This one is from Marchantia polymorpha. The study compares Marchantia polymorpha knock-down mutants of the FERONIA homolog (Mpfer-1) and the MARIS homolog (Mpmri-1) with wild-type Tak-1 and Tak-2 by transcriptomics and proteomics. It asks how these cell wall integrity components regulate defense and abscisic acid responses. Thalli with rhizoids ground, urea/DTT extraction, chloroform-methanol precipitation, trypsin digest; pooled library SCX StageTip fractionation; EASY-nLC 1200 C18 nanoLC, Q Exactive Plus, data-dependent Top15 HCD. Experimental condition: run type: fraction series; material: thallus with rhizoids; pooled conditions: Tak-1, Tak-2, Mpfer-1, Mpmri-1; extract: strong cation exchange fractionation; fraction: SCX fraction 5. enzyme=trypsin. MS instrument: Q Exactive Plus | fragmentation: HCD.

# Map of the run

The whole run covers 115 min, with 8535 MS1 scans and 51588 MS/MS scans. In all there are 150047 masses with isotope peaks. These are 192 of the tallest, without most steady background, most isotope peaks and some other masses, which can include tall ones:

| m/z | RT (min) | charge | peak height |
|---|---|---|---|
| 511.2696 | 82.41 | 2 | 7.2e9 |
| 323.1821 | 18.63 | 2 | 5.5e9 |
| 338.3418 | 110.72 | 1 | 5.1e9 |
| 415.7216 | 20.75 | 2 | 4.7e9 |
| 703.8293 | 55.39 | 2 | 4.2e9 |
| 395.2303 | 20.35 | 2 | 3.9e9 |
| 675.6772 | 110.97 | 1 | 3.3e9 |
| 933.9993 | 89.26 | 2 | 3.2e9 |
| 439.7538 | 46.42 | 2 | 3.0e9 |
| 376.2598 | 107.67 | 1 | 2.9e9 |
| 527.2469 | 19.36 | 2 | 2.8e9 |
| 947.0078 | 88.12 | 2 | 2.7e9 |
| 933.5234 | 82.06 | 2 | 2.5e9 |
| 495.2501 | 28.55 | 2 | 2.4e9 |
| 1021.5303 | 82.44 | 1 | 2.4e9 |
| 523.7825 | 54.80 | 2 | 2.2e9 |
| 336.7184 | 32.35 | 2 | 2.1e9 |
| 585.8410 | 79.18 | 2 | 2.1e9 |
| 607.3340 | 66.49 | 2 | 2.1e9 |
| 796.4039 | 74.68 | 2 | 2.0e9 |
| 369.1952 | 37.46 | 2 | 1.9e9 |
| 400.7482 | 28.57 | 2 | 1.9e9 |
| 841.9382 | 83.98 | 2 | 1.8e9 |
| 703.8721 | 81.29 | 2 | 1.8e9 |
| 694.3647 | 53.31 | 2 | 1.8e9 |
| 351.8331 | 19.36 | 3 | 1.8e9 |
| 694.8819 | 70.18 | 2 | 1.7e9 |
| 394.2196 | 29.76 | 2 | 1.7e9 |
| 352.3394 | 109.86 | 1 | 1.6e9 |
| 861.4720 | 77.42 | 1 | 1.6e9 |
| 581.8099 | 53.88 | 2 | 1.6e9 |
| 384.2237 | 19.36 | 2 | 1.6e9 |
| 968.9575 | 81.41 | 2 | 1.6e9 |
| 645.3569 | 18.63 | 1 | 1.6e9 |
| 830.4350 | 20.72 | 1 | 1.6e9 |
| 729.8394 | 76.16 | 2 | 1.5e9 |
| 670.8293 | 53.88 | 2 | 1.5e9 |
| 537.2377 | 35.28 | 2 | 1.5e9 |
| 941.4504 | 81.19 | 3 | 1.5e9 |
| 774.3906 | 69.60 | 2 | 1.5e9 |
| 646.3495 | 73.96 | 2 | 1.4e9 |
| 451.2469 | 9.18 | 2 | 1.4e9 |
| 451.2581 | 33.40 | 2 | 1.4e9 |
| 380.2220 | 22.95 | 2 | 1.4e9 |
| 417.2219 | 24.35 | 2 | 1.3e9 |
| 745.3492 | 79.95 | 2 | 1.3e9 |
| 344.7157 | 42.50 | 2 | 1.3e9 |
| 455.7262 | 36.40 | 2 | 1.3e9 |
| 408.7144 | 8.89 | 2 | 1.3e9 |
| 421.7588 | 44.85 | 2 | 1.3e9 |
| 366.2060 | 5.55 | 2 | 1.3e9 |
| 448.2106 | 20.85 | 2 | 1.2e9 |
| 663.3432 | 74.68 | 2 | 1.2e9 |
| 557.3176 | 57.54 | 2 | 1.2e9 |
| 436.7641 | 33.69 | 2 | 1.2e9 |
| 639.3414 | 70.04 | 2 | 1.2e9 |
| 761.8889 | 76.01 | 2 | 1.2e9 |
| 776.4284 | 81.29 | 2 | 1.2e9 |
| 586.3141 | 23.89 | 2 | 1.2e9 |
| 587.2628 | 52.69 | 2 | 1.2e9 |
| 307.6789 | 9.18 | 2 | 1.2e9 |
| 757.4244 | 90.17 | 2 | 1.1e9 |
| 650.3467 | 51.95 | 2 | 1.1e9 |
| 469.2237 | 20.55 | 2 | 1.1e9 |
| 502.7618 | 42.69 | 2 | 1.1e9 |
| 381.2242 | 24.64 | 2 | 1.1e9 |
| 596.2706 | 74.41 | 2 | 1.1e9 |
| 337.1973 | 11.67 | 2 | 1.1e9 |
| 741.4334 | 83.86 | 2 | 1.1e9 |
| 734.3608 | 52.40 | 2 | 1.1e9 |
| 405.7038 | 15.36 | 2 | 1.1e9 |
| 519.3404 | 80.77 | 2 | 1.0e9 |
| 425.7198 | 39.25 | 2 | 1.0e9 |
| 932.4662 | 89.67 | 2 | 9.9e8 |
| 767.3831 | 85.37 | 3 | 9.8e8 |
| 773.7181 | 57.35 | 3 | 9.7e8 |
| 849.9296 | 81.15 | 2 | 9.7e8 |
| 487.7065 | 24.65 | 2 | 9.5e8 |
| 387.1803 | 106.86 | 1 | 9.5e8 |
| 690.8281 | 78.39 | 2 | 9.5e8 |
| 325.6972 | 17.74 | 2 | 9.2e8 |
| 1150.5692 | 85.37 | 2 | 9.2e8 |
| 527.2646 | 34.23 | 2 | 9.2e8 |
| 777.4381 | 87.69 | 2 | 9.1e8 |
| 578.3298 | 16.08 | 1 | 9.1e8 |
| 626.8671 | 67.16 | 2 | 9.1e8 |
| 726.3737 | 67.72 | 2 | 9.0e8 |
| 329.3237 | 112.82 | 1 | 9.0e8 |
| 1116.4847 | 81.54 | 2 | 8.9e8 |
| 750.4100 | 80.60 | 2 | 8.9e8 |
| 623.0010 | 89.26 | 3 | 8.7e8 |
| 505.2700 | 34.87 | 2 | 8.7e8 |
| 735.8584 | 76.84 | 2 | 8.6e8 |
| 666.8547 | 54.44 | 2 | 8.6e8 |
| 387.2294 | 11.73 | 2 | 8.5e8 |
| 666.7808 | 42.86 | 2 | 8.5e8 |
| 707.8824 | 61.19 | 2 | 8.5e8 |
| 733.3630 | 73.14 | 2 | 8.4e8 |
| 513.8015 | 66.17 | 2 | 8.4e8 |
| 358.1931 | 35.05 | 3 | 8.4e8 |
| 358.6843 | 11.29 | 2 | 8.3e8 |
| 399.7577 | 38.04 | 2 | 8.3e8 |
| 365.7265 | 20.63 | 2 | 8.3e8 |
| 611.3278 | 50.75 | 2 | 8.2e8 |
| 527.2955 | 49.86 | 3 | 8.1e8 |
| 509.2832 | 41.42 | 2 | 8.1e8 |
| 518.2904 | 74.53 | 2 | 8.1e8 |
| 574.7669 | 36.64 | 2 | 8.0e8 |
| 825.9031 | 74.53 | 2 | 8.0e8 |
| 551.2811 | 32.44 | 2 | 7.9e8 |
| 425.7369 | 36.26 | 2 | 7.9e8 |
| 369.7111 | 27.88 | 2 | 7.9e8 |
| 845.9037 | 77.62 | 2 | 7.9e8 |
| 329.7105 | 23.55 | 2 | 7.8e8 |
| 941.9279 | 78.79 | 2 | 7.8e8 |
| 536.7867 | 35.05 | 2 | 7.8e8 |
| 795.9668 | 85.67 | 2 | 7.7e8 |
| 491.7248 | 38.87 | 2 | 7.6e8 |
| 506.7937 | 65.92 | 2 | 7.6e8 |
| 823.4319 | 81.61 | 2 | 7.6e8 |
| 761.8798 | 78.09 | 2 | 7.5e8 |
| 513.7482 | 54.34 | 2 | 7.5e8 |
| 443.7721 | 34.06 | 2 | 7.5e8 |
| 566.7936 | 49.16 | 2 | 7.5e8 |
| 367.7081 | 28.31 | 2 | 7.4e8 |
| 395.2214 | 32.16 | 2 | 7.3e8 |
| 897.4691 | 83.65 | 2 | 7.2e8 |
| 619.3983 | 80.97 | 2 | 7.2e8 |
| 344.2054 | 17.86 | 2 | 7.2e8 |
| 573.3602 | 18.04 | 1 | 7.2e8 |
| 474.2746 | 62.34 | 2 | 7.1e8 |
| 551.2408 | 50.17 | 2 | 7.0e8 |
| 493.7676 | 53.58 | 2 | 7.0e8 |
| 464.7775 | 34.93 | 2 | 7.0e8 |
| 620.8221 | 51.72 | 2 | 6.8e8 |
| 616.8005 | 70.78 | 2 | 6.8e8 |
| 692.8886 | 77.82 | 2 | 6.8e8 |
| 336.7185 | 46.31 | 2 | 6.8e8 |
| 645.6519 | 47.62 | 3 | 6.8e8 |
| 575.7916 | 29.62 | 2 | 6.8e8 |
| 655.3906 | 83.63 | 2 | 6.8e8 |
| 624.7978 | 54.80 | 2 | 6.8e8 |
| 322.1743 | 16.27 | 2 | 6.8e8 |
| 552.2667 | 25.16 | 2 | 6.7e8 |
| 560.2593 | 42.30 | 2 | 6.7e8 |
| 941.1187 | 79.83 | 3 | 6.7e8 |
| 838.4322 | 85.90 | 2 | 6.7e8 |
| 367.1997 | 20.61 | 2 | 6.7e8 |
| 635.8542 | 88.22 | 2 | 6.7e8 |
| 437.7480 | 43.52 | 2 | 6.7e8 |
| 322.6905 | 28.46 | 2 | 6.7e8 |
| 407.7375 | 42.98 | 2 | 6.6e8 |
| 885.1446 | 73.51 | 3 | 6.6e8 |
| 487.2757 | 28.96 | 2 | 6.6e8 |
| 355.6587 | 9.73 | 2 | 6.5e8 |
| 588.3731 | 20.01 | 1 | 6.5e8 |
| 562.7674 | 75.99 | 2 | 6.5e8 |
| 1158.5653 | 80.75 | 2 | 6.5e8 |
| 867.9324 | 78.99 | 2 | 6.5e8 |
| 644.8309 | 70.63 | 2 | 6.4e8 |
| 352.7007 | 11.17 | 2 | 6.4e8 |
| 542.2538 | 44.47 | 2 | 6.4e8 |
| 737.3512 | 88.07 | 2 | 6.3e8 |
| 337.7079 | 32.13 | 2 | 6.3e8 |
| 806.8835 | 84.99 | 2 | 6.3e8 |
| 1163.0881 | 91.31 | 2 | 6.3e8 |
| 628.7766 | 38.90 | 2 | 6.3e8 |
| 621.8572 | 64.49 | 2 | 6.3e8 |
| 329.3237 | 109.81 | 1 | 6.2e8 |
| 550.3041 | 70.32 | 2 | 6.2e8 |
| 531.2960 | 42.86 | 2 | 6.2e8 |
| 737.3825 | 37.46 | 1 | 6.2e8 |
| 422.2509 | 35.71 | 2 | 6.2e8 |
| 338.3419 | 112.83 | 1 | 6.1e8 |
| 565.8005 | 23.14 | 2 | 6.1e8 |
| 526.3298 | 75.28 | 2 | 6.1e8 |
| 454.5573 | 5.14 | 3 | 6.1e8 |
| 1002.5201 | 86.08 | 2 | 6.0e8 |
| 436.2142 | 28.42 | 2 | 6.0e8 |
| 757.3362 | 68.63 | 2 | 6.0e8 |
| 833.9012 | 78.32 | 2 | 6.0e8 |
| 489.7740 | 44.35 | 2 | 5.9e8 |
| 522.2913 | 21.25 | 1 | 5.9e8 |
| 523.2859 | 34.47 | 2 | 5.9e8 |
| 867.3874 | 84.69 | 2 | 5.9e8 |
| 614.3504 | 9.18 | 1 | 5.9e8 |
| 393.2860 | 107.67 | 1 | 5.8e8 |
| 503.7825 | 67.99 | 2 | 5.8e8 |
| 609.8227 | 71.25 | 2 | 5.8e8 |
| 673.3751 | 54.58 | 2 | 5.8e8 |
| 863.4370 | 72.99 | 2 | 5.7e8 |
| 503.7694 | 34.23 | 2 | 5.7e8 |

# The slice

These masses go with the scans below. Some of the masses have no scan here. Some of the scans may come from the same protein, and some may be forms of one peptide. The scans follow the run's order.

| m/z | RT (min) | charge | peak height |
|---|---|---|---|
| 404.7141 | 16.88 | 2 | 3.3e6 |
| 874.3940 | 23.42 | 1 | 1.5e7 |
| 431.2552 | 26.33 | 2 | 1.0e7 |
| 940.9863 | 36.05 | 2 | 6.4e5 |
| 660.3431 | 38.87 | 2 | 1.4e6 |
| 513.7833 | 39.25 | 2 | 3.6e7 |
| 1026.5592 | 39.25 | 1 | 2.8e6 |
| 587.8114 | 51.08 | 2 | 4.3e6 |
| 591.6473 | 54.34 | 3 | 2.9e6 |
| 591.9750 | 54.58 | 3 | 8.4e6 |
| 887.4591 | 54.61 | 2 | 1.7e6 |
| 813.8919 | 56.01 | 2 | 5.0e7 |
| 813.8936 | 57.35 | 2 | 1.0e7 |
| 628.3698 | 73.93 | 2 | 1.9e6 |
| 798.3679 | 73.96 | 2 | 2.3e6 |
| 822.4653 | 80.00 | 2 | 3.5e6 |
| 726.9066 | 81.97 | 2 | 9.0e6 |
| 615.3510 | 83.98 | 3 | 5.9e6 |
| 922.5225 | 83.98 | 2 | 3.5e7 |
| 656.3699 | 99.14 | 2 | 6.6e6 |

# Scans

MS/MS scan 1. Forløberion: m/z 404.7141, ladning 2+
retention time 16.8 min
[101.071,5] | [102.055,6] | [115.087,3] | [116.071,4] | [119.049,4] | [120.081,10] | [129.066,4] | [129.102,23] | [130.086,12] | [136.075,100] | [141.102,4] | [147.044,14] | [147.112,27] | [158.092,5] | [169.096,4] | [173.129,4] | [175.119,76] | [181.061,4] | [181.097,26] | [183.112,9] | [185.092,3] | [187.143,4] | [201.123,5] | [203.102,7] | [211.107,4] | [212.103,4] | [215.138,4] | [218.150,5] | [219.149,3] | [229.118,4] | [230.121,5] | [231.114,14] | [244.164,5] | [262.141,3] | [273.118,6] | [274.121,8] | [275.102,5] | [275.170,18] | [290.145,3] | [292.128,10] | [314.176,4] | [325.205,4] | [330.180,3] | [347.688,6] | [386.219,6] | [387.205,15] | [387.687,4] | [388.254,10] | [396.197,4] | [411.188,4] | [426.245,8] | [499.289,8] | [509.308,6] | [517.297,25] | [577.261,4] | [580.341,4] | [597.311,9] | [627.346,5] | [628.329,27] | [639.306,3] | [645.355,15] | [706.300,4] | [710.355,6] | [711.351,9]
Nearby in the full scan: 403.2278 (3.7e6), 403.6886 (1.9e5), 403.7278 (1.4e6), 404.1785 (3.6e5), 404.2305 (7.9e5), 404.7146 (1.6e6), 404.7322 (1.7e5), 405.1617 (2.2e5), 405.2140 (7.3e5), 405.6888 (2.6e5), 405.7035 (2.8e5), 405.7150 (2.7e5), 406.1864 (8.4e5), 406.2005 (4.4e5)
Match: YQEIGAK
Estimated confidence: very high
From: AAA+ ATPase domain-containing protein (Mp_3g02030, A0AAF6AWH5)
Peaks accounted for: y1 (147.112); y2 (218.150); y3 (275.170); y4 (388.254); y5 (517.297); y6 (645.355); b2 (292.128); y1-H2O (129.102); y1-NH3 (130.086); y2-NH3 (201.123); y5-H2O (499.289); y6-H2O (627.346); y6-NH3 (628.329); y6-H2O^2+ (314.176); b2-H2O (274.121); b2-NH3 (275.102); precursor-NH3^2+ (396.197); internal-GA (129.066); immonium Q (101.071); immonium E (102.055); immonium Y (136.075)

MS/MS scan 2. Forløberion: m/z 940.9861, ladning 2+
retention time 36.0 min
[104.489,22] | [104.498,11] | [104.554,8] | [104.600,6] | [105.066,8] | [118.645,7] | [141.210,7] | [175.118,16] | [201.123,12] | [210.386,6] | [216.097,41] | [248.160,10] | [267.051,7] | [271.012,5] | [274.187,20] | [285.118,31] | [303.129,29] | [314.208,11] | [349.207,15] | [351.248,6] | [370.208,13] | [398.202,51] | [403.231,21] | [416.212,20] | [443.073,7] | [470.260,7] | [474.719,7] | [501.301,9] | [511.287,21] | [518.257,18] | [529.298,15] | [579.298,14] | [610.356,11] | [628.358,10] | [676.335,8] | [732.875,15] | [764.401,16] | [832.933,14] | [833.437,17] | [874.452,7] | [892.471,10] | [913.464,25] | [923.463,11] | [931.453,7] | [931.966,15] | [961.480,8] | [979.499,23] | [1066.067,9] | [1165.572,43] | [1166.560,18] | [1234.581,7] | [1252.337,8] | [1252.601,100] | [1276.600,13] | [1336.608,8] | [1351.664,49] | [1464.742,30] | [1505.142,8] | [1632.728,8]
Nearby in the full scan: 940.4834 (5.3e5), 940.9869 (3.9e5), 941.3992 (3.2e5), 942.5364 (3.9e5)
Match: SQSILVSGESGAGKTETTK as its M+1 isotope
Estimated confidence: very high
From: Uncharacterized protein (MARPO_0012s0190, A0A2R6XJF7)
Peaks accounted for: y2 (248.160); y3 (349.207); y5 (579.298); y7 (764.401); y9 (892.471); y10 (979.499); y12 (1165.572); y13 (1252.601); y14 (1351.664); y14^2+ (676.335); y15 (1464.742); y15^2+ (732.875); y17^2+ (832.933); b2 (216.097); b3 (303.129); b4 (416.212); b5 (529.298); b6 (628.358); y9-H2O (874.452); y10-H2O (961.480); y13-H2O (1234.581); b3-H2O (285.118); b4-H2O (398.202); b5-H2O (511.287); b6-H2O (610.356); a5 (501.301); precursor-NH3^2+ (931.966); internal-SI (201.123); internal-SIL (314.208); y17^2+ 13C (833.437)

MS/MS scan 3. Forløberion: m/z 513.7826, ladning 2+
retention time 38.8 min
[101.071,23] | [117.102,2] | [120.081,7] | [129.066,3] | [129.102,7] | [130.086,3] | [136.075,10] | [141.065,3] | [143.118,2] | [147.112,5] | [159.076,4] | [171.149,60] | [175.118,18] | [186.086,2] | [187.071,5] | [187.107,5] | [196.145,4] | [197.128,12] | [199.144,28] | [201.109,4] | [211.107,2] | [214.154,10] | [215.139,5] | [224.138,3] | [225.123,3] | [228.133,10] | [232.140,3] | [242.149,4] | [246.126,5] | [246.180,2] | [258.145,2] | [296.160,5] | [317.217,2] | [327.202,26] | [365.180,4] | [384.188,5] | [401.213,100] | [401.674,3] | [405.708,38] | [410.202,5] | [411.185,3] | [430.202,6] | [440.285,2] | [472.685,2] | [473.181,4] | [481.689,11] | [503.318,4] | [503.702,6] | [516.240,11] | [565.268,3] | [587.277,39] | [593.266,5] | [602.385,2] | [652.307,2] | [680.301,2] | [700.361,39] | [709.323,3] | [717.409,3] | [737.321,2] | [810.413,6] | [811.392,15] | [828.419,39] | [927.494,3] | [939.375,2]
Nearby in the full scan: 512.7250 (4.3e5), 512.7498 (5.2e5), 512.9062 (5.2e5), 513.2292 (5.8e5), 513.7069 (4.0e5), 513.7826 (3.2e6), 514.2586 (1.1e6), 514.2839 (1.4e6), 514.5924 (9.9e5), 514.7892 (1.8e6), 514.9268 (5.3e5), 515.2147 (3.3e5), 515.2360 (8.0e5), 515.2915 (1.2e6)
Match: VVQIADPER
Estimated confidence: very high
From: Uncharacterized protein (MARPO_0012s0190, A0A2R6XJF7)
Peaks accounted for: y1 (175.118); y3 (401.213); y4 (516.240); y5 (587.277); y6 (700.361); y7 (828.419); y8 (927.494); b2 (199.144); b3 (327.202); b4 (440.285); y3-NH3 (384.188); y7-H2O (810.413); y7-NH3 (811.392); y7-H2O^2+ (405.708); a2 (171.149); internal-AD-CO (159.076); internal-AD (187.071); internal-QI-CO (214.154); internal-VQ (228.133); internal-QI (242.149); immonium Q (101.071)

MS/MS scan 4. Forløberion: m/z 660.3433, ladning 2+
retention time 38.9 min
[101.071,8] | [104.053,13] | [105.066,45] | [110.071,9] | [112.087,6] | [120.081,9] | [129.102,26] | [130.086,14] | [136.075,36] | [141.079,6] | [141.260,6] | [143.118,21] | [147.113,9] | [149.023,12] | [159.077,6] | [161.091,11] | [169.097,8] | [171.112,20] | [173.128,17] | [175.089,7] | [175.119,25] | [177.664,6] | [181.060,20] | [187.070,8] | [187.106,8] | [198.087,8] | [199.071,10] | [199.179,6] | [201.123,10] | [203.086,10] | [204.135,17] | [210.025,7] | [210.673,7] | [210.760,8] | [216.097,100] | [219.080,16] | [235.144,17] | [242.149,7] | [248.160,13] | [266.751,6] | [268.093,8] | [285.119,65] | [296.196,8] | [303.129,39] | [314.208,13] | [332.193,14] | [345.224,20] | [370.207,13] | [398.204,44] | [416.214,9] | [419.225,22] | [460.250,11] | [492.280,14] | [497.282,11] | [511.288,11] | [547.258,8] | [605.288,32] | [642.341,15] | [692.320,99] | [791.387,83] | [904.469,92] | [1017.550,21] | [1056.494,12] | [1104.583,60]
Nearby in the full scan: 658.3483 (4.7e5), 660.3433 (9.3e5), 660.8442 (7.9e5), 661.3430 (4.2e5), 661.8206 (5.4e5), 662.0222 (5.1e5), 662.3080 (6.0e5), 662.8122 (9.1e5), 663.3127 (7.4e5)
Match: SQSILVSGESGAGK
Estimated confidence: very high
From: Uncharacterized protein (MARPO_0012s0190, A0A2R6XJF7)
Peaks accounted for: y1 (147.113); y2 (204.135); y4 (332.193); y5 (419.225); y7 (605.288); y8 (692.320); y9 (791.387); y10 (904.469); y11 (1017.550); y12 (1104.583); b2 (216.097); b3 (303.129); b4 (416.214); y1-H2O (129.102); y1-NH3 (130.086); y2-NH3 (187.106); b2-H2O (198.087); b2-NH3 (199.071); b3-H2O (285.119); b4-H2O (398.204); b5-H2O (511.288); internal-GE-CO (159.077); internal-SI-CO (173.128); internal-GE (187.070); internal-SI (201.123); internal-SIL-H2O (296.196); internal-SIL (314.208); immonium Q (101.071)

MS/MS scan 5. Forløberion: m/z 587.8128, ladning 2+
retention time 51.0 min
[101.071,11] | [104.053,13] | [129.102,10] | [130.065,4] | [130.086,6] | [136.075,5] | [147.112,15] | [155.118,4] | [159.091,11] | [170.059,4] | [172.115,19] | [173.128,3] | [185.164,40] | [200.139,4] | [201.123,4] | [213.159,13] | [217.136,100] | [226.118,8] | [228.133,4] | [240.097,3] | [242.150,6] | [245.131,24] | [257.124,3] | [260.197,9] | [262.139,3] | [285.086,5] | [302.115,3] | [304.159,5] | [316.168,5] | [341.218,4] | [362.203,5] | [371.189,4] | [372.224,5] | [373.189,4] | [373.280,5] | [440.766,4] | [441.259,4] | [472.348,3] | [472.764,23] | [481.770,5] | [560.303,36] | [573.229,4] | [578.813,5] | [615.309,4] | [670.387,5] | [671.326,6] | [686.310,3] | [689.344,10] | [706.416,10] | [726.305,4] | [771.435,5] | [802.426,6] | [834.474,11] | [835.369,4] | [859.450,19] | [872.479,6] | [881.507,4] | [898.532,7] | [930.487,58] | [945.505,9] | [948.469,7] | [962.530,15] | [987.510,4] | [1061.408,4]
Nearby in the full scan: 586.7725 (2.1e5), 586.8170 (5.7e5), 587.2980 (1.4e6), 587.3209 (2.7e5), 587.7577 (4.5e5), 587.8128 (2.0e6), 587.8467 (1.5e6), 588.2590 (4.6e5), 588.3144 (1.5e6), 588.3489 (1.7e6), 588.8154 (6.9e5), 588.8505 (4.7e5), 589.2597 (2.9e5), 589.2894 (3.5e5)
Match: MIAGLEPTSAGK
Estimated confidence: very high
From: ABC transporter domain-containing protein (Mp_6g20200, A0AAF6BU34)
Peaks accounted for: y1 (147.112); y4 (362.203); y6 (560.303); y7 (689.344); y8 (802.426); y9 (859.450); y10 (930.487); b2 (245.131); b3 (316.168); b4 (373.189); b6 (615.309); y1-H2O (129.102); y1-NH3 (130.086); a2 (217.136); internal-IAG (242.150); internal-AGLE (371.189); immonium M (104.053)

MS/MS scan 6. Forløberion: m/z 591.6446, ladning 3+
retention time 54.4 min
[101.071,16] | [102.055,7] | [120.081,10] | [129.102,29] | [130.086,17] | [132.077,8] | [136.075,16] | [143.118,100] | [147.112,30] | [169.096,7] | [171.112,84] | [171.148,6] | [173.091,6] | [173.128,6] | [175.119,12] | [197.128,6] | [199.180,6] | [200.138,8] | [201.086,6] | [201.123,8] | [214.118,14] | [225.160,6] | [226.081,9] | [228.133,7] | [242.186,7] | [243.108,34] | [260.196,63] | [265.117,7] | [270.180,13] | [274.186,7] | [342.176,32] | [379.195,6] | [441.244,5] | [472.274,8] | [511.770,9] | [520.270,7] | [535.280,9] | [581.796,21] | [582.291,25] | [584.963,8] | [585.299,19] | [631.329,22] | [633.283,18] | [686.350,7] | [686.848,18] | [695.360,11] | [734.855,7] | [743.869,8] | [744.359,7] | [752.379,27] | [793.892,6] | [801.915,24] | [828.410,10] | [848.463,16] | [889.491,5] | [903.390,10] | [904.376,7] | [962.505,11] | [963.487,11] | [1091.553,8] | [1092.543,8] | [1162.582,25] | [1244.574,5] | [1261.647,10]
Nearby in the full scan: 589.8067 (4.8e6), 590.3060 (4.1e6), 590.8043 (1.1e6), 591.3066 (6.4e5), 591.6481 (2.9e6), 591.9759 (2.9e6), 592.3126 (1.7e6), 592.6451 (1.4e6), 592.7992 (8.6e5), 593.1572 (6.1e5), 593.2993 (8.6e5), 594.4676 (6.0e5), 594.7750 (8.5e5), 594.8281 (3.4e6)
Match: AVVNQVAENGYRPDLK
Estimated confidence: high
From: Ribosomal eL28/Mak16 domain-containing protein (Mp_1g26940, A0AAF6AUP7)
Peaks accounted for: y1 (147.112); y2 (260.196); y4 (472.274); y7 (848.463); y8 (962.505); y9 (1091.553); y10 (1162.582); y10^2+ (581.796); y11 (1261.647); y11^2+ (631.329); y12^2+ (695.360); y13^2+ (752.379); y14^2+ (801.915); b2 (171.112); b3 (270.180); y1-H2O (129.102); y1-NH3 (130.086); y12-H2O^2+ (686.350); y12-NH3^2+ (686.848); y13-NH3^2+ (743.869); a2 (143.118); a3 (242.186); internal-AE-CO (173.091); internal-QV-CO (200.138); internal-AE (201.086); internal-VN (214.118); internal-QV (228.133); internal-NQ (243.108); internal-VNQ (342.176); internal-VVNQ (441.244); immonium Q (101.071); immonium E (102.055); immonium Y (136.075)

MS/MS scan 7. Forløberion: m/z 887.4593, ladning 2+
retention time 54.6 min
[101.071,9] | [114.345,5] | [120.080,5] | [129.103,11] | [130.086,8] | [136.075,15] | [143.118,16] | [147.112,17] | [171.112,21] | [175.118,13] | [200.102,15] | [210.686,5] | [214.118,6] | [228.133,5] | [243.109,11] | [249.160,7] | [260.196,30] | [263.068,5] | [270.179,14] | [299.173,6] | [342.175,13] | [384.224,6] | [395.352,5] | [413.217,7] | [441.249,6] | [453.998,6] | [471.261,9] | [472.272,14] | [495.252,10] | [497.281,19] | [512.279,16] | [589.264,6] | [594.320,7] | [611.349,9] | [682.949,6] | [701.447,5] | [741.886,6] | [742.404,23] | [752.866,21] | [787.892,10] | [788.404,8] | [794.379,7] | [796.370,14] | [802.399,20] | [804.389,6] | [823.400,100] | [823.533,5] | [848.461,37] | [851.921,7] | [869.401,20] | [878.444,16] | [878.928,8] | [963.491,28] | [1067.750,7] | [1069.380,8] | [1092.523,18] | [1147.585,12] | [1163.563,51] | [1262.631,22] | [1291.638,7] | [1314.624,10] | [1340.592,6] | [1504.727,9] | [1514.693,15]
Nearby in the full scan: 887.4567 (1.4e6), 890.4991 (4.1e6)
Compared with scan 6, the neutral mass is about 0.99 Da heavier. Recurring here: scan 6's b2, b3, y1, y2, y4 and y7. Moved by the same mass, divided by the ion's charge: that scan's y8 to 963.491, y9 to 1092.523, y10 to 1163.563, y11 to 1262.631, y13^2+ to 752.866.
Match: AVVNQVAEN[+0.9840]GYRPDLK
Estimated confidence: very high
From: Ribosomal eL28/Mak16 domain-containing protein (Mp_1g26940, A0AAF6AUP7)
Peaks accounted for: y1 (147.112); y2 (260.196); y4 (472.272); y7 (848.461); y8 (963.491); y9 (1092.523); y10 (1163.563); y11 (1262.631); y13 (1504.727); y13^2+ (752.866); y14^2+ (802.399); b2 (171.112); b3 (270.179); b4 (384.224); b5 (512.279); b6 (611.349); b14 (1514.693); y1-H2O (129.103); y1-NH3 (130.086); b5-NH3 (495.252); b6-NH3 (594.320); a2 (143.118); precursor-H2O^2+ (878.444); precursor-NH3^2+ (878.928); internal-VN (214.118); internal-QV (228.133); internal-NQ (243.109); internal-QVA (299.173); internal-VNQ (342.175); immonium Q (101.071); immonium Y (136.075)

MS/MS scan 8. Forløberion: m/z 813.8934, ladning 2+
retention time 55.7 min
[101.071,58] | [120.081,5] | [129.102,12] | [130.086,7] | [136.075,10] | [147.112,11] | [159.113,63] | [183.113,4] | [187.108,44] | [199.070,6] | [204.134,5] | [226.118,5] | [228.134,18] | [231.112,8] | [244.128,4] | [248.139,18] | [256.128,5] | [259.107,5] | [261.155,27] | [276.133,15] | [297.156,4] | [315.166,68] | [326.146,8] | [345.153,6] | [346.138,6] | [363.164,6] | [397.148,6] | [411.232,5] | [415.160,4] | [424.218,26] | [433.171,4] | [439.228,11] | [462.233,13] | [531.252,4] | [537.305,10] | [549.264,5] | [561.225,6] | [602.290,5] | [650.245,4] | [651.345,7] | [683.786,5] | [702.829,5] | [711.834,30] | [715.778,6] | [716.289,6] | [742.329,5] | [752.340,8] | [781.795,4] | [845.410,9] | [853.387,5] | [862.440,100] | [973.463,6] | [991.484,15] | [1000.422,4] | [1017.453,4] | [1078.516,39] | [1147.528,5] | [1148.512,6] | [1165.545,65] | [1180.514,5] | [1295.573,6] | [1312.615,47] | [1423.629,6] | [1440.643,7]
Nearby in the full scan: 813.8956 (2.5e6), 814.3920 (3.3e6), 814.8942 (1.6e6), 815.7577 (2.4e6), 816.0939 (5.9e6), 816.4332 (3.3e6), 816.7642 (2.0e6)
Match: SVQFSSEPNNLYNK
Estimated confidence: very high
From: Ribosomal eL28/Mak16 domain-containing protein (Mp_1g26940, A0AAF6AUP7)
Peaks accounted for: y1 (147.112); y2 (261.155); y3 (424.218); y4 (537.305); y5 (651.345); y7 (862.440); y8 (991.484); y9 (1078.516); y10 (1165.545); y11 (1312.615); b2 (187.108); b3 (315.166); b4 (462.233); b5 (549.264); y1-H2O (129.102); y1-NH3 (130.086); y2-NH3 (244.128); y7-NH3 (845.410); y8-H2O (973.463); y10-H2O (1147.528); y10-NH3 (1148.512); y12-H2O^2+ (711.834); b3-H2O (297.156); b5-H2O (531.252); a2 (159.113); internal-VQ (228.134); internal-QF-CO (248.139); internal-QF (276.133); internal-PNN (326.146); internal-QFS-H2O (345.153); internal-QFS (363.164); internal-PNNL (439.228); internal-PNNLY (602.290); immonium Q (101.071); immonium F (120.081); immonium Y (136.075)

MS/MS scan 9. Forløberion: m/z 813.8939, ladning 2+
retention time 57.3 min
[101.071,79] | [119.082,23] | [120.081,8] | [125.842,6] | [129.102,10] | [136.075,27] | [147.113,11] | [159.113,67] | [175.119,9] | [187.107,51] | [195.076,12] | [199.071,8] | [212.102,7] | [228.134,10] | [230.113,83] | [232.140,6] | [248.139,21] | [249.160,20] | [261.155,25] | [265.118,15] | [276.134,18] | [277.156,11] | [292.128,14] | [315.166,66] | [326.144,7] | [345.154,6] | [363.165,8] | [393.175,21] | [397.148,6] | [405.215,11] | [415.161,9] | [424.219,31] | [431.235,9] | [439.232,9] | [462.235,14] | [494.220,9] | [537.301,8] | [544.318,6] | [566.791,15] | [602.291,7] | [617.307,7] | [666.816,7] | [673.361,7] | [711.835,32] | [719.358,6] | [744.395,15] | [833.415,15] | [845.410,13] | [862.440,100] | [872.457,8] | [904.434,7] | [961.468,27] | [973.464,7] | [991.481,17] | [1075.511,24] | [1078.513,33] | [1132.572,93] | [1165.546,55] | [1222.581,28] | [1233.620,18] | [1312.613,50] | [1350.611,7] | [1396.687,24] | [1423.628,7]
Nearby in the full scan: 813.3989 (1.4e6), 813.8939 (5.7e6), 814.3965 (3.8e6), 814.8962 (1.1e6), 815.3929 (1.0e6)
The same precursor as scan 8, but 2 min later. Shared peaks include that scan's y2, y3, y4, y7, y8, y9, y10 and y11.
Match: SVQFSSEPNNLYNK
Estimated confidence: very high
From: Ribosomal eL28/Mak16 domain-containing protein (Mp_1g26940, A0AAF6AUP7)
Peaks accounted for: y1 (147.113); y2 (261.155); y3 (424.219); y4 (537.301); y7 (862.440); y8 (991.481); y9 (1078.513); y10 (1165.546); y11 (1312.613); b2 (187.107); b3 (315.166); b4 (462.235); y1-H2O (129.102); y7-NH3 (845.410); y8-H2O (973.464); y12-H2O^2+ (711.835); a2 (159.113); internal-PN (212.102); internal-VQ (228.134); internal-QF-CO (248.139); internal-LY-CO (249.160); internal-QF (276.134); internal-LY (277.156); internal-PNN (326.144); internal-QFS-H2O (345.154); internal-QFS (363.165); internal-PNNL (439.232); internal-PNNLY (602.291); immonium Q (101.071); immonium F (120.081); immonium Y (136.075)

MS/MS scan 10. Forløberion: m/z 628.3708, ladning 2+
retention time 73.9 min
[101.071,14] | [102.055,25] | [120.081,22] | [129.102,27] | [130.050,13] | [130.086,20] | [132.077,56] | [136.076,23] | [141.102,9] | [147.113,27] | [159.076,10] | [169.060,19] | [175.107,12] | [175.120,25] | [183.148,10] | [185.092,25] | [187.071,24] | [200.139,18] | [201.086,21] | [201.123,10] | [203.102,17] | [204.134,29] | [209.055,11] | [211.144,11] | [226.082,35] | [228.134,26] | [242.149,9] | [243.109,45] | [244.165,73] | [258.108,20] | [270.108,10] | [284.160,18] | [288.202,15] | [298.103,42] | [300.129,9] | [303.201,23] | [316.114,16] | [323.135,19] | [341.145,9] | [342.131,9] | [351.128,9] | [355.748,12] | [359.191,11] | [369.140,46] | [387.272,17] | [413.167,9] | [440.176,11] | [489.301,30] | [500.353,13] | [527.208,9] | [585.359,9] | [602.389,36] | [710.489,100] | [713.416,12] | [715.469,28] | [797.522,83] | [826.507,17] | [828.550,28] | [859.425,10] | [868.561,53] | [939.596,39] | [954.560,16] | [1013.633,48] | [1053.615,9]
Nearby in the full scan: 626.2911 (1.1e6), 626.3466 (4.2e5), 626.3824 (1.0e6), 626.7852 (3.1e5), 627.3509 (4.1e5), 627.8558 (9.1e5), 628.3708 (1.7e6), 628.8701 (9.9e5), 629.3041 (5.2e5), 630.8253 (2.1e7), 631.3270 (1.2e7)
Match: NQGQLIISVVGK
Estimated confidence: very high
From: FAD synthase (Mp_4g15910, A0AAF6BAC4)
Peaks accounted for: y1 (147.113); y2 (204.134); y3 (303.201); y5 (489.301); y6 (602.389); y7 (715.469); y8 (828.550); y10 (1013.633); b2 (243.109); b3 (300.129); y1-H2O (129.102); y1-NH3 (130.086); y6-NH3 (585.359); b2-NH3 (226.082); immonium Q (101.071)
Likely co-fragmented peptide: EGEAASPIIVLR/2 at m/z 627.85, with y1 (175.120); b2 (187.071); y2 (288.202); b3 (316.114); y3 (387.272); y4 (500.353); y6 (710.489); y7 (797.522); y8 (868.561); y9 (939.596)

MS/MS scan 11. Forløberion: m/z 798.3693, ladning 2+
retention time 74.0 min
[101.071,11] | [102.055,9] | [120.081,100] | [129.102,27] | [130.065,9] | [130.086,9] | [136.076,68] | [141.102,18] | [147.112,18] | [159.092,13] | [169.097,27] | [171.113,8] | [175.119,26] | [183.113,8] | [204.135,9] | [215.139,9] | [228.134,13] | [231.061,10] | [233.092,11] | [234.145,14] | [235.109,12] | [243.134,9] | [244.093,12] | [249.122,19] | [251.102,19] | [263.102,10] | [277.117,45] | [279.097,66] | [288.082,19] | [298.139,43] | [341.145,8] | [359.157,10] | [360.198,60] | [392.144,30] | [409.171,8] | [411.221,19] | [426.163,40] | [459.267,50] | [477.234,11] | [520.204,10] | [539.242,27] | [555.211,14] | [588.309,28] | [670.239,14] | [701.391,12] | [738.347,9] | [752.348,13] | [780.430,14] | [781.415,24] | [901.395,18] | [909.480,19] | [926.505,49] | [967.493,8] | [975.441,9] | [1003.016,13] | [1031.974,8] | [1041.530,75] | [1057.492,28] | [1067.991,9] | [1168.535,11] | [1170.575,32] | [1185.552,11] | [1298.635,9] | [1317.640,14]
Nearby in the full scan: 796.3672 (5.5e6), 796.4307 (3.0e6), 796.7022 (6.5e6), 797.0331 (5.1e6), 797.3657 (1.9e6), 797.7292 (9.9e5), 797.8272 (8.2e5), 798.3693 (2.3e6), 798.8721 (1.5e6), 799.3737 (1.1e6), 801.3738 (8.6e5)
Match: YDFEDQPLEVGQR
Estimated confidence: very high
From: ABC transporter domain-containing protein (Mp_6g20200, A0AAF6BU34)
Peaks accounted for: y1 (175.119); y3 (360.198); y4 (459.267); y5 (588.309); y6 (701.391); y8 (926.505); y9 (1041.530); y10 (1170.575); y11 (1317.640); b2 (279.097); b3 (426.163); b4 (555.211); b5 (670.239); y7-H2O (780.430); y7-NH3 (781.415); y8-NH3 (909.480); a2 (251.102); internal-LE-CO (215.139); internal-DF-CO (235.109); internal-LE (243.134); internal-DQ (244.093); internal-FE-CO (249.122); internal-DF (263.102); internal-FE (277.117); internal-DQP (341.145); internal-DFE (392.144); internal-FEDQ (520.204); immonium Q (101.071); immonium E (102.055); immonium F (120.081); immonium Y (136.076)

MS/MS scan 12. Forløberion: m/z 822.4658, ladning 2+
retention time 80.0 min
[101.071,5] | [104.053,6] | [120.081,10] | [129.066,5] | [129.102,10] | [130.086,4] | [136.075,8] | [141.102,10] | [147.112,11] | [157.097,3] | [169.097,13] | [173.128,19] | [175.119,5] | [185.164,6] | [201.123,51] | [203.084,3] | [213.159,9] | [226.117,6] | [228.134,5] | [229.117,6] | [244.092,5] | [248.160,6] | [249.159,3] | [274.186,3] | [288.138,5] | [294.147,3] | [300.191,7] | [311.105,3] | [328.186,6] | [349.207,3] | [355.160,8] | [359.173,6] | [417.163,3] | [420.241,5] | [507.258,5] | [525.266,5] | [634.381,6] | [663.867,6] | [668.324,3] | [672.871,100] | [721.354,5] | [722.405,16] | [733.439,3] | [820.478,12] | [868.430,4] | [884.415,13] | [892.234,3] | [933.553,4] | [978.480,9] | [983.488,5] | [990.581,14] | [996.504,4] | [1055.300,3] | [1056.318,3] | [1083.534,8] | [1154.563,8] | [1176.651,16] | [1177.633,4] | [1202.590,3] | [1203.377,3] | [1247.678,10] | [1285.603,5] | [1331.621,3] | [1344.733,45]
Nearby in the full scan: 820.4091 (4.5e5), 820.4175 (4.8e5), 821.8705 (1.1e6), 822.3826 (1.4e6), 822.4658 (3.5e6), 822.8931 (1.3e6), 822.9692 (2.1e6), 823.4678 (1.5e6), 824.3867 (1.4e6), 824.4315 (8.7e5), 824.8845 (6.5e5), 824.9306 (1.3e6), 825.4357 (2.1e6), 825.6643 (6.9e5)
Match: SIVPAGEGLSVTLATTK
Estimated confidence: very high
From: Ribosomal eL28/Mak16 domain-containing protein (Mp_1g26940, A0AAF6AUP7)
Peaks accounted for: y1 (147.112); y2 (248.160); y3 (349.207); y4 (420.241); y6 (634.381); y7 (733.439); y8 (820.478); y9 (933.553); y10 (990.581); y12 (1176.651); y13 (1247.678); y14 (1344.733); y14^2+ (672.871); y15^2+ (722.405); b2 (201.123); b3 (300.191); y1-H2O (129.102); y1-NH3 (130.086); y14-H2O^2+ (663.867); a2 (173.128); internal-AG-CO (101.071); internal-AG (129.066); internal-PA-CO (141.102); internal-PA (169.097); internal-IV-CO (185.164); internal-IV (213.159); internal-PAG (226.117); internal-GEG (244.092); internal-PAGE (355.160); internal-PAGEGL (525.266)

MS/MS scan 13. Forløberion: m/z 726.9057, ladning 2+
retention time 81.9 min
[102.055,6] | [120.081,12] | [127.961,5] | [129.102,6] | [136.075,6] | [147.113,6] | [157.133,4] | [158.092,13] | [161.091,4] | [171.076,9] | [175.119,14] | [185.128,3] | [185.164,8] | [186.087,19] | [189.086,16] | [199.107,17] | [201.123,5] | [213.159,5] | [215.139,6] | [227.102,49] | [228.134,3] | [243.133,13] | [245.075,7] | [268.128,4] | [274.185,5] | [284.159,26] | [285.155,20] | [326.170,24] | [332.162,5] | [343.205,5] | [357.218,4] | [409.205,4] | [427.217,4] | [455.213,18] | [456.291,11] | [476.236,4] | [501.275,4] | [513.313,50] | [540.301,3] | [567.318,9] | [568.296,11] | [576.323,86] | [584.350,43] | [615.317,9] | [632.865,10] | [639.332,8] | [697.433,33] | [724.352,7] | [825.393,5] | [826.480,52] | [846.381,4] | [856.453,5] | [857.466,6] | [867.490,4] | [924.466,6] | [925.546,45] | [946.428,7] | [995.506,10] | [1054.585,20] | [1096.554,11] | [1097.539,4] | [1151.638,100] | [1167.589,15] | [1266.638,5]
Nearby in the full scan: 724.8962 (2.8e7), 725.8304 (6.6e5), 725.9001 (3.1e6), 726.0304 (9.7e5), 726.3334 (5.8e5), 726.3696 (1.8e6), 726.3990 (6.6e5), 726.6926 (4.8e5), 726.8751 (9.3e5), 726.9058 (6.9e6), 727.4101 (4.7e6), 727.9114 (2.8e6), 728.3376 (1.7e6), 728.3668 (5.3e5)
Match: TSLPEVELAGPLAR
Estimated confidence: very high
From: FAD synthase (Mp_4g15910, A0AAF6BAC4)
Peaks accounted for: y1 (175.119); y4 (456.291); y5 (513.313); y6 (584.350); y7 (697.433); y8 (826.480); y9 (925.546); y10 (1054.585); y11 (1151.638); y11^2+ (576.323); y12^2+ (632.865); b2 (189.086); y1-NH3 (158.092); y6-NH3 (567.318); b2-H2O (171.076); b3-H2O (284.159); a2 (161.091); internal-LA-CO (157.133); internal-LA (185.128); internal-PE-CO (199.107); internal-SL (201.123); internal-EL-CO (215.139); internal-PE (227.102); internal-EL (243.133); internal-PEV (326.170); internal-SLPE (427.217); internal-PEVE (455.213); internal-PEVEL (568.296); internal-PEVELA (639.332); immonium E (102.055)

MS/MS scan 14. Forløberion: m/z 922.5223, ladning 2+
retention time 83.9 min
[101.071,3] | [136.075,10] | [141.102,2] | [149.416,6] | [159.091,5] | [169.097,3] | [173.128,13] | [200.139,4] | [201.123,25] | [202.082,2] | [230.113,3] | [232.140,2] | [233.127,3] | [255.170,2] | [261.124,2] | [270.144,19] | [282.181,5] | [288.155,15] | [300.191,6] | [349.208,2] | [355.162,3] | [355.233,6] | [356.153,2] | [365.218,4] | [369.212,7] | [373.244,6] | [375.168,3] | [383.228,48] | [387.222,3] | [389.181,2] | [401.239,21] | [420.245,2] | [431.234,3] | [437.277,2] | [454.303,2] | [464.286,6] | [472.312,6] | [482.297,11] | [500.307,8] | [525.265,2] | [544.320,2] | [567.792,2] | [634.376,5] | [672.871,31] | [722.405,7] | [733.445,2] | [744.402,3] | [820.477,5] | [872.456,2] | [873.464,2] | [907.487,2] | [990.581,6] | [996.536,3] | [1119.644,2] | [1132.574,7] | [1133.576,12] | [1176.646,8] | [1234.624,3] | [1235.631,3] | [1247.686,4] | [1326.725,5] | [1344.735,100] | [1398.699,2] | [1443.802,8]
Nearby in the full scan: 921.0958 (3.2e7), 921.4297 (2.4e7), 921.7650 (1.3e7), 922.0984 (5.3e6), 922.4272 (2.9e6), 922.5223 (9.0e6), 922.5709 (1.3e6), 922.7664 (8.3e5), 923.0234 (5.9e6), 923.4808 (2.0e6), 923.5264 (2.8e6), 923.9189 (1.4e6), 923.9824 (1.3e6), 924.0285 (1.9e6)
Relative to scan 12, this peptide measures about 200.11 Da heavier. Shared peaks include scan 12's y7, y8, y10, y12, y13, y14, y14^2+ and y15^2+. Moved by the same mass: that scan's b2 to 401.239 (b4 here), b3 to 500.307 (b5 here).
Match: TVSIVPAGEGLSVTLATTK
Estimated confidence: very high
From: Ribosomal eL28/Mak16 domain-containing protein (Mp_1g26940, A0AAF6AUP7)
Peaks accounted for: y3 (349.208); y4 (420.245); y6 (634.376); y7 (733.445); y8 (820.477); y10 (990.581); y12 (1176.646); y13 (1247.686); y14 (1344.735); y14^2+ (672.871); y15 (1443.802); y15^2+ (722.405); b2 (201.123); b3 (288.155); b4 (401.239); b5 (500.307); y14-H2O (1326.725); b3-H2O (270.144); b4-H2O (383.228); b5-H2O (482.297); a2 (173.128); a4 (373.244); a5 (472.312); internal-PA-CO (141.102); internal-PA (169.097); internal-VSI-H2O (282.181); internal-VSI (300.191); internal-PAGE (355.162); internal-TLAT (387.222); internal-PAGEGL (525.265)

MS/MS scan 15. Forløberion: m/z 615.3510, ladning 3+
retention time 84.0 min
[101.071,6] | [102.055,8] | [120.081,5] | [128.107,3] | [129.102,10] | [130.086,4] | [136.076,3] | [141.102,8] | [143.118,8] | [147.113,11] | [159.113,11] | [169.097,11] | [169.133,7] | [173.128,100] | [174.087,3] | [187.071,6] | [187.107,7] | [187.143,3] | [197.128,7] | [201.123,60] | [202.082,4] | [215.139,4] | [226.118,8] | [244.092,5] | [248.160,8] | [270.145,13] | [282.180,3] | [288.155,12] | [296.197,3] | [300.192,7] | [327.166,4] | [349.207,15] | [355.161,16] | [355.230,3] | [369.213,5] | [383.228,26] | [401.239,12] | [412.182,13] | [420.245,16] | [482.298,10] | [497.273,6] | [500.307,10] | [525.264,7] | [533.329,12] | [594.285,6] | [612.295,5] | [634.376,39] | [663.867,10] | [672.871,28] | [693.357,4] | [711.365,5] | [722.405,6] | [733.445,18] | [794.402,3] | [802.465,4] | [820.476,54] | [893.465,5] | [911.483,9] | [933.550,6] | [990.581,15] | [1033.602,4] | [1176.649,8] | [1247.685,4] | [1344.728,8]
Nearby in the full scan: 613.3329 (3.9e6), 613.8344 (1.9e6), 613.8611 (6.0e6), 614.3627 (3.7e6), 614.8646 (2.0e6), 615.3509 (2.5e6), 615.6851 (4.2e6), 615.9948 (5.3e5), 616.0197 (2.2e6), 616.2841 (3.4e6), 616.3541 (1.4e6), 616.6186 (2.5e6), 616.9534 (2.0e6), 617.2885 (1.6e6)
Same neutral mass as scan 14, in a different charge state and at about the same time. Recurring here: that scan's y7, y8, y10, y12, y13, y14, y14^2+ and y15^2+.
Match: TVSIVPAGEGLSVTLATTK
Estimated confidence: very high
From: Ribosomal eL28/Mak16 domain-containing protein (Mp_1g26940, A0AAF6AUP7)
Peaks accounted for: y1 (147.113); y2 (248.160); y3 (349.207); y4 (420.245); y5 (533.329); y6 (634.376); y7 (733.445); y8 (820.476); y10 (990.581); y12 (1176.649); y13 (1247.685); y14 (1344.728); y14^2+ (672.871); y15^2+ (722.405); b2 (201.123); b3 (288.155); b4 (401.239); b5 (500.307); b10 (911.483); y1-H2O (129.102); y1-NH3 (130.086); y8-H2O (802.465); y14-H2O^2+ (663.867); b3-H2O (270.145); b4-H2O (383.228); b5-H2O (482.298); b10-H2O (893.465); a2 (173.128); internal-PA-CO (141.102); internal-VS-CO (159.113); internal-PA (169.097); internal-VP-CO (169.133); internal-GE (187.071); internal-VS (187.107); internal-TL-CO (187.143); internal-VP (197.128); internal-TL (215.139); internal-PAG (226.118); internal-GEG (244.092); internal-VSI-H2O (282.180); internal-VSI (300.192); internal-PAGE (355.161); internal-PAGEG (412.182); internal-PAGEGL (525.264); immonium E (102.055)

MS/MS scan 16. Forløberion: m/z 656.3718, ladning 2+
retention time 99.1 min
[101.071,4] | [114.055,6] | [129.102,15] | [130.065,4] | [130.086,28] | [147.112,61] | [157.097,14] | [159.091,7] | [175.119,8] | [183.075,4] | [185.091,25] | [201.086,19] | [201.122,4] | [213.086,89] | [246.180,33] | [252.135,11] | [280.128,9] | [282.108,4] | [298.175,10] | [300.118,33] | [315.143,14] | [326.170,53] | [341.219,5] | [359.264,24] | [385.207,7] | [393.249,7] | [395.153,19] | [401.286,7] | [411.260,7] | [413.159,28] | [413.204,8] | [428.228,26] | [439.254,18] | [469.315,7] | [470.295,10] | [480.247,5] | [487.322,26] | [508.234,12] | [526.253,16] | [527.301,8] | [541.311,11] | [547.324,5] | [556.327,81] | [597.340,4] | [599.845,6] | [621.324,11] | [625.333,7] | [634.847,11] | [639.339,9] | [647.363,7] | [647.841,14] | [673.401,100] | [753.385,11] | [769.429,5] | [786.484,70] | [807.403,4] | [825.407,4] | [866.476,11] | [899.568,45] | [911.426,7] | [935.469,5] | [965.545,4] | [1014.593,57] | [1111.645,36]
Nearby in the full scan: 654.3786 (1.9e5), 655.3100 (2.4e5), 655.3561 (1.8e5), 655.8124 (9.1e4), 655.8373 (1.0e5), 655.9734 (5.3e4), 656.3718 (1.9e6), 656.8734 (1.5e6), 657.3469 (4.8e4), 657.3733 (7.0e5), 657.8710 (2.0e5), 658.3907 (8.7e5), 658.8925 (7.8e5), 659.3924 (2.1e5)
Match: [+42.0106]-ASPDLLWQLVK
Estimated confidence: very high
From: Ribosomal eL28/Mak16 domain-containing protein (Mp_1g26940, A0AAF6AUP7)
Peaks accounted for: y1 (147.112); y2 (246.180); y3 (359.264); y4 (487.322); y5 (673.401); y6 (786.484); y7 (899.568); y8 (1014.593); y9 (1111.645); y9^2+ (556.327); y10^2+ (599.845); b1 (114.055); b2 (201.086); b5 (526.253); b6 (639.339); b7 (825.407); y1-H2O (129.102); y1-NH3 (130.086); y4-H2O (469.315); y4-NH3 (470.295); y9-H2O^2+ (547.324); b2-H2O (183.075); b3-H2O (280.128); b4-H2O (395.153); b5-H2O (508.234); b6-H2O (621.324); b7-H2O (807.403); precursor-H2O^2+ (647.363); internal-SP-CO (157.097); internal-SP (185.091); internal-PD (213.086); internal-SPD-H2O (282.108); internal-SPD (300.118); internal-WQ (315.143); internal-PDL (326.170); internal-QLV (341.219); internal-SPDL (413.204); internal-LWQ (428.228); internal-PDLL (439.254); internal-LLWQ (541.311); internal-PDLLW (625.333); internal-PDLLWQ (753.385); immonium Q (101.071); immonium W (159.091)

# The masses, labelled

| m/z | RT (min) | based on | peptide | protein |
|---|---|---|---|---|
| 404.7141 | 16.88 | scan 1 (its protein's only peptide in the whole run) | YQEIGAK | AAA+ ATPase domain-containing protein (A0AAF6AWH5) (rests on one peptide) |
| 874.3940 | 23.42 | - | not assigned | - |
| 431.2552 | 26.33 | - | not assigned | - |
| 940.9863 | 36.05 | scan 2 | SQSILVSGESGAGKTETTK as its M+1 isotope | Uncharacterized protein (A0A2R6XJF7) |
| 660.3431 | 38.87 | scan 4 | SQSILVSGESGAGK | Uncharacterized protein (A0A2R6XJF7) |
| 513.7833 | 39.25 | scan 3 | VVQIADPER | Uncharacterized protein (A0A2R6XJF7) |
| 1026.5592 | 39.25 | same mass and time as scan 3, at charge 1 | VVQIADPER | Uncharacterized protein (A0A2R6XJF7) |
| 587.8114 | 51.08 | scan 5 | MIAGLEPTSAGK | ABC transporter domain-containing protein (A0AAF6BU34) |
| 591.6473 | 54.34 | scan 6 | AVVNQVAENGYRPDLK | Ribosomal eL28/Mak16 domain-containing protein (A0AAF6AUP7) |
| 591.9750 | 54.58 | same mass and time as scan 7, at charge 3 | AVVNQVAEN[+0.9840]GYRPDLK | Ribosomal eL28/Mak16 domain-containing protein (A0AAF6AUP7) |
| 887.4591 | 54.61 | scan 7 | AVVNQVAEN[+0.9840]GYRPDLK | Ribosomal eL28/Mak16 domain-containing protein (A0AAF6AUP7) |
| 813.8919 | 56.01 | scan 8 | SVQFSSEPNNLYNK | Ribosomal eL28/Mak16 domain-containing protein (A0AAF6AUP7) |
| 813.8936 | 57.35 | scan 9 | SVQFSSEPNNLYNK | Ribosomal eL28/Mak16 domain-containing protein (A0AAF6AUP7) |
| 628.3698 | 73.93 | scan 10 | NQGQLIISVVGK | FAD synthase (A0AAF6BAC4) |
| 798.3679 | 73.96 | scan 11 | YDFEDQPLEVGQR | ABC transporter domain-containing protein (A0AAF6BU34) |
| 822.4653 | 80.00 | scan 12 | SIVPAGEGLSVTLATTK | Ribosomal eL28/Mak16 domain-containing protein (A0AAF6AUP7) |
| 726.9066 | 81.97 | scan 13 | TSLPEVELAGPLAR | FAD synthase (A0AAF6BAC4) |
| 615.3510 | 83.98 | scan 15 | TVSIVPAGEGLSVTLATTK | Ribosomal eL28/Mak16 domain-containing protein (A0AAF6AUP7) |
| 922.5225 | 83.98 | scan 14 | TVSIVPAGEGLSVTLATTK | Ribosomal eL28/Mak16 domain-containing protein (A0AAF6AUP7) |
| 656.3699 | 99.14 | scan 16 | [+42.0106]-ASPDLLWQLVK | Ribosomal eL28/Mak16 domain-containing protein (A0AAF6AUP7) |

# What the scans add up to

- Scans 2, 3 and 4: 3 peptides of Uncharacterized protein (MARPO_0012s0190, A0A2R6XJF7). These scans cover residues 148-166 and 243-251 of its 1836 residues.
- Scans 5 and 11: 2 peptides of ABC transporter domain-containing protein (Mp_6g20200, A0AAF6BU34). These scans cover residues 188-199 and 456-468 of its 488 residues.
- Scans 6, 7, 8, 9, 12, 14, 15 and 16: 5 peptides of Ribosomal eL28/Mak16 domain-containing protein (Mp_1g26940, A0AAF6AUP7). These scans cover residues 5-15, 31-44, 57-75 and 101-116 of its 149 residues.
- Scans 10 and 13: 2 peptides of FAD synthase (Mp_4g15910, A0AAF6BAC4). These scans cover residues 464-477 and 506-517 of its 544 residues.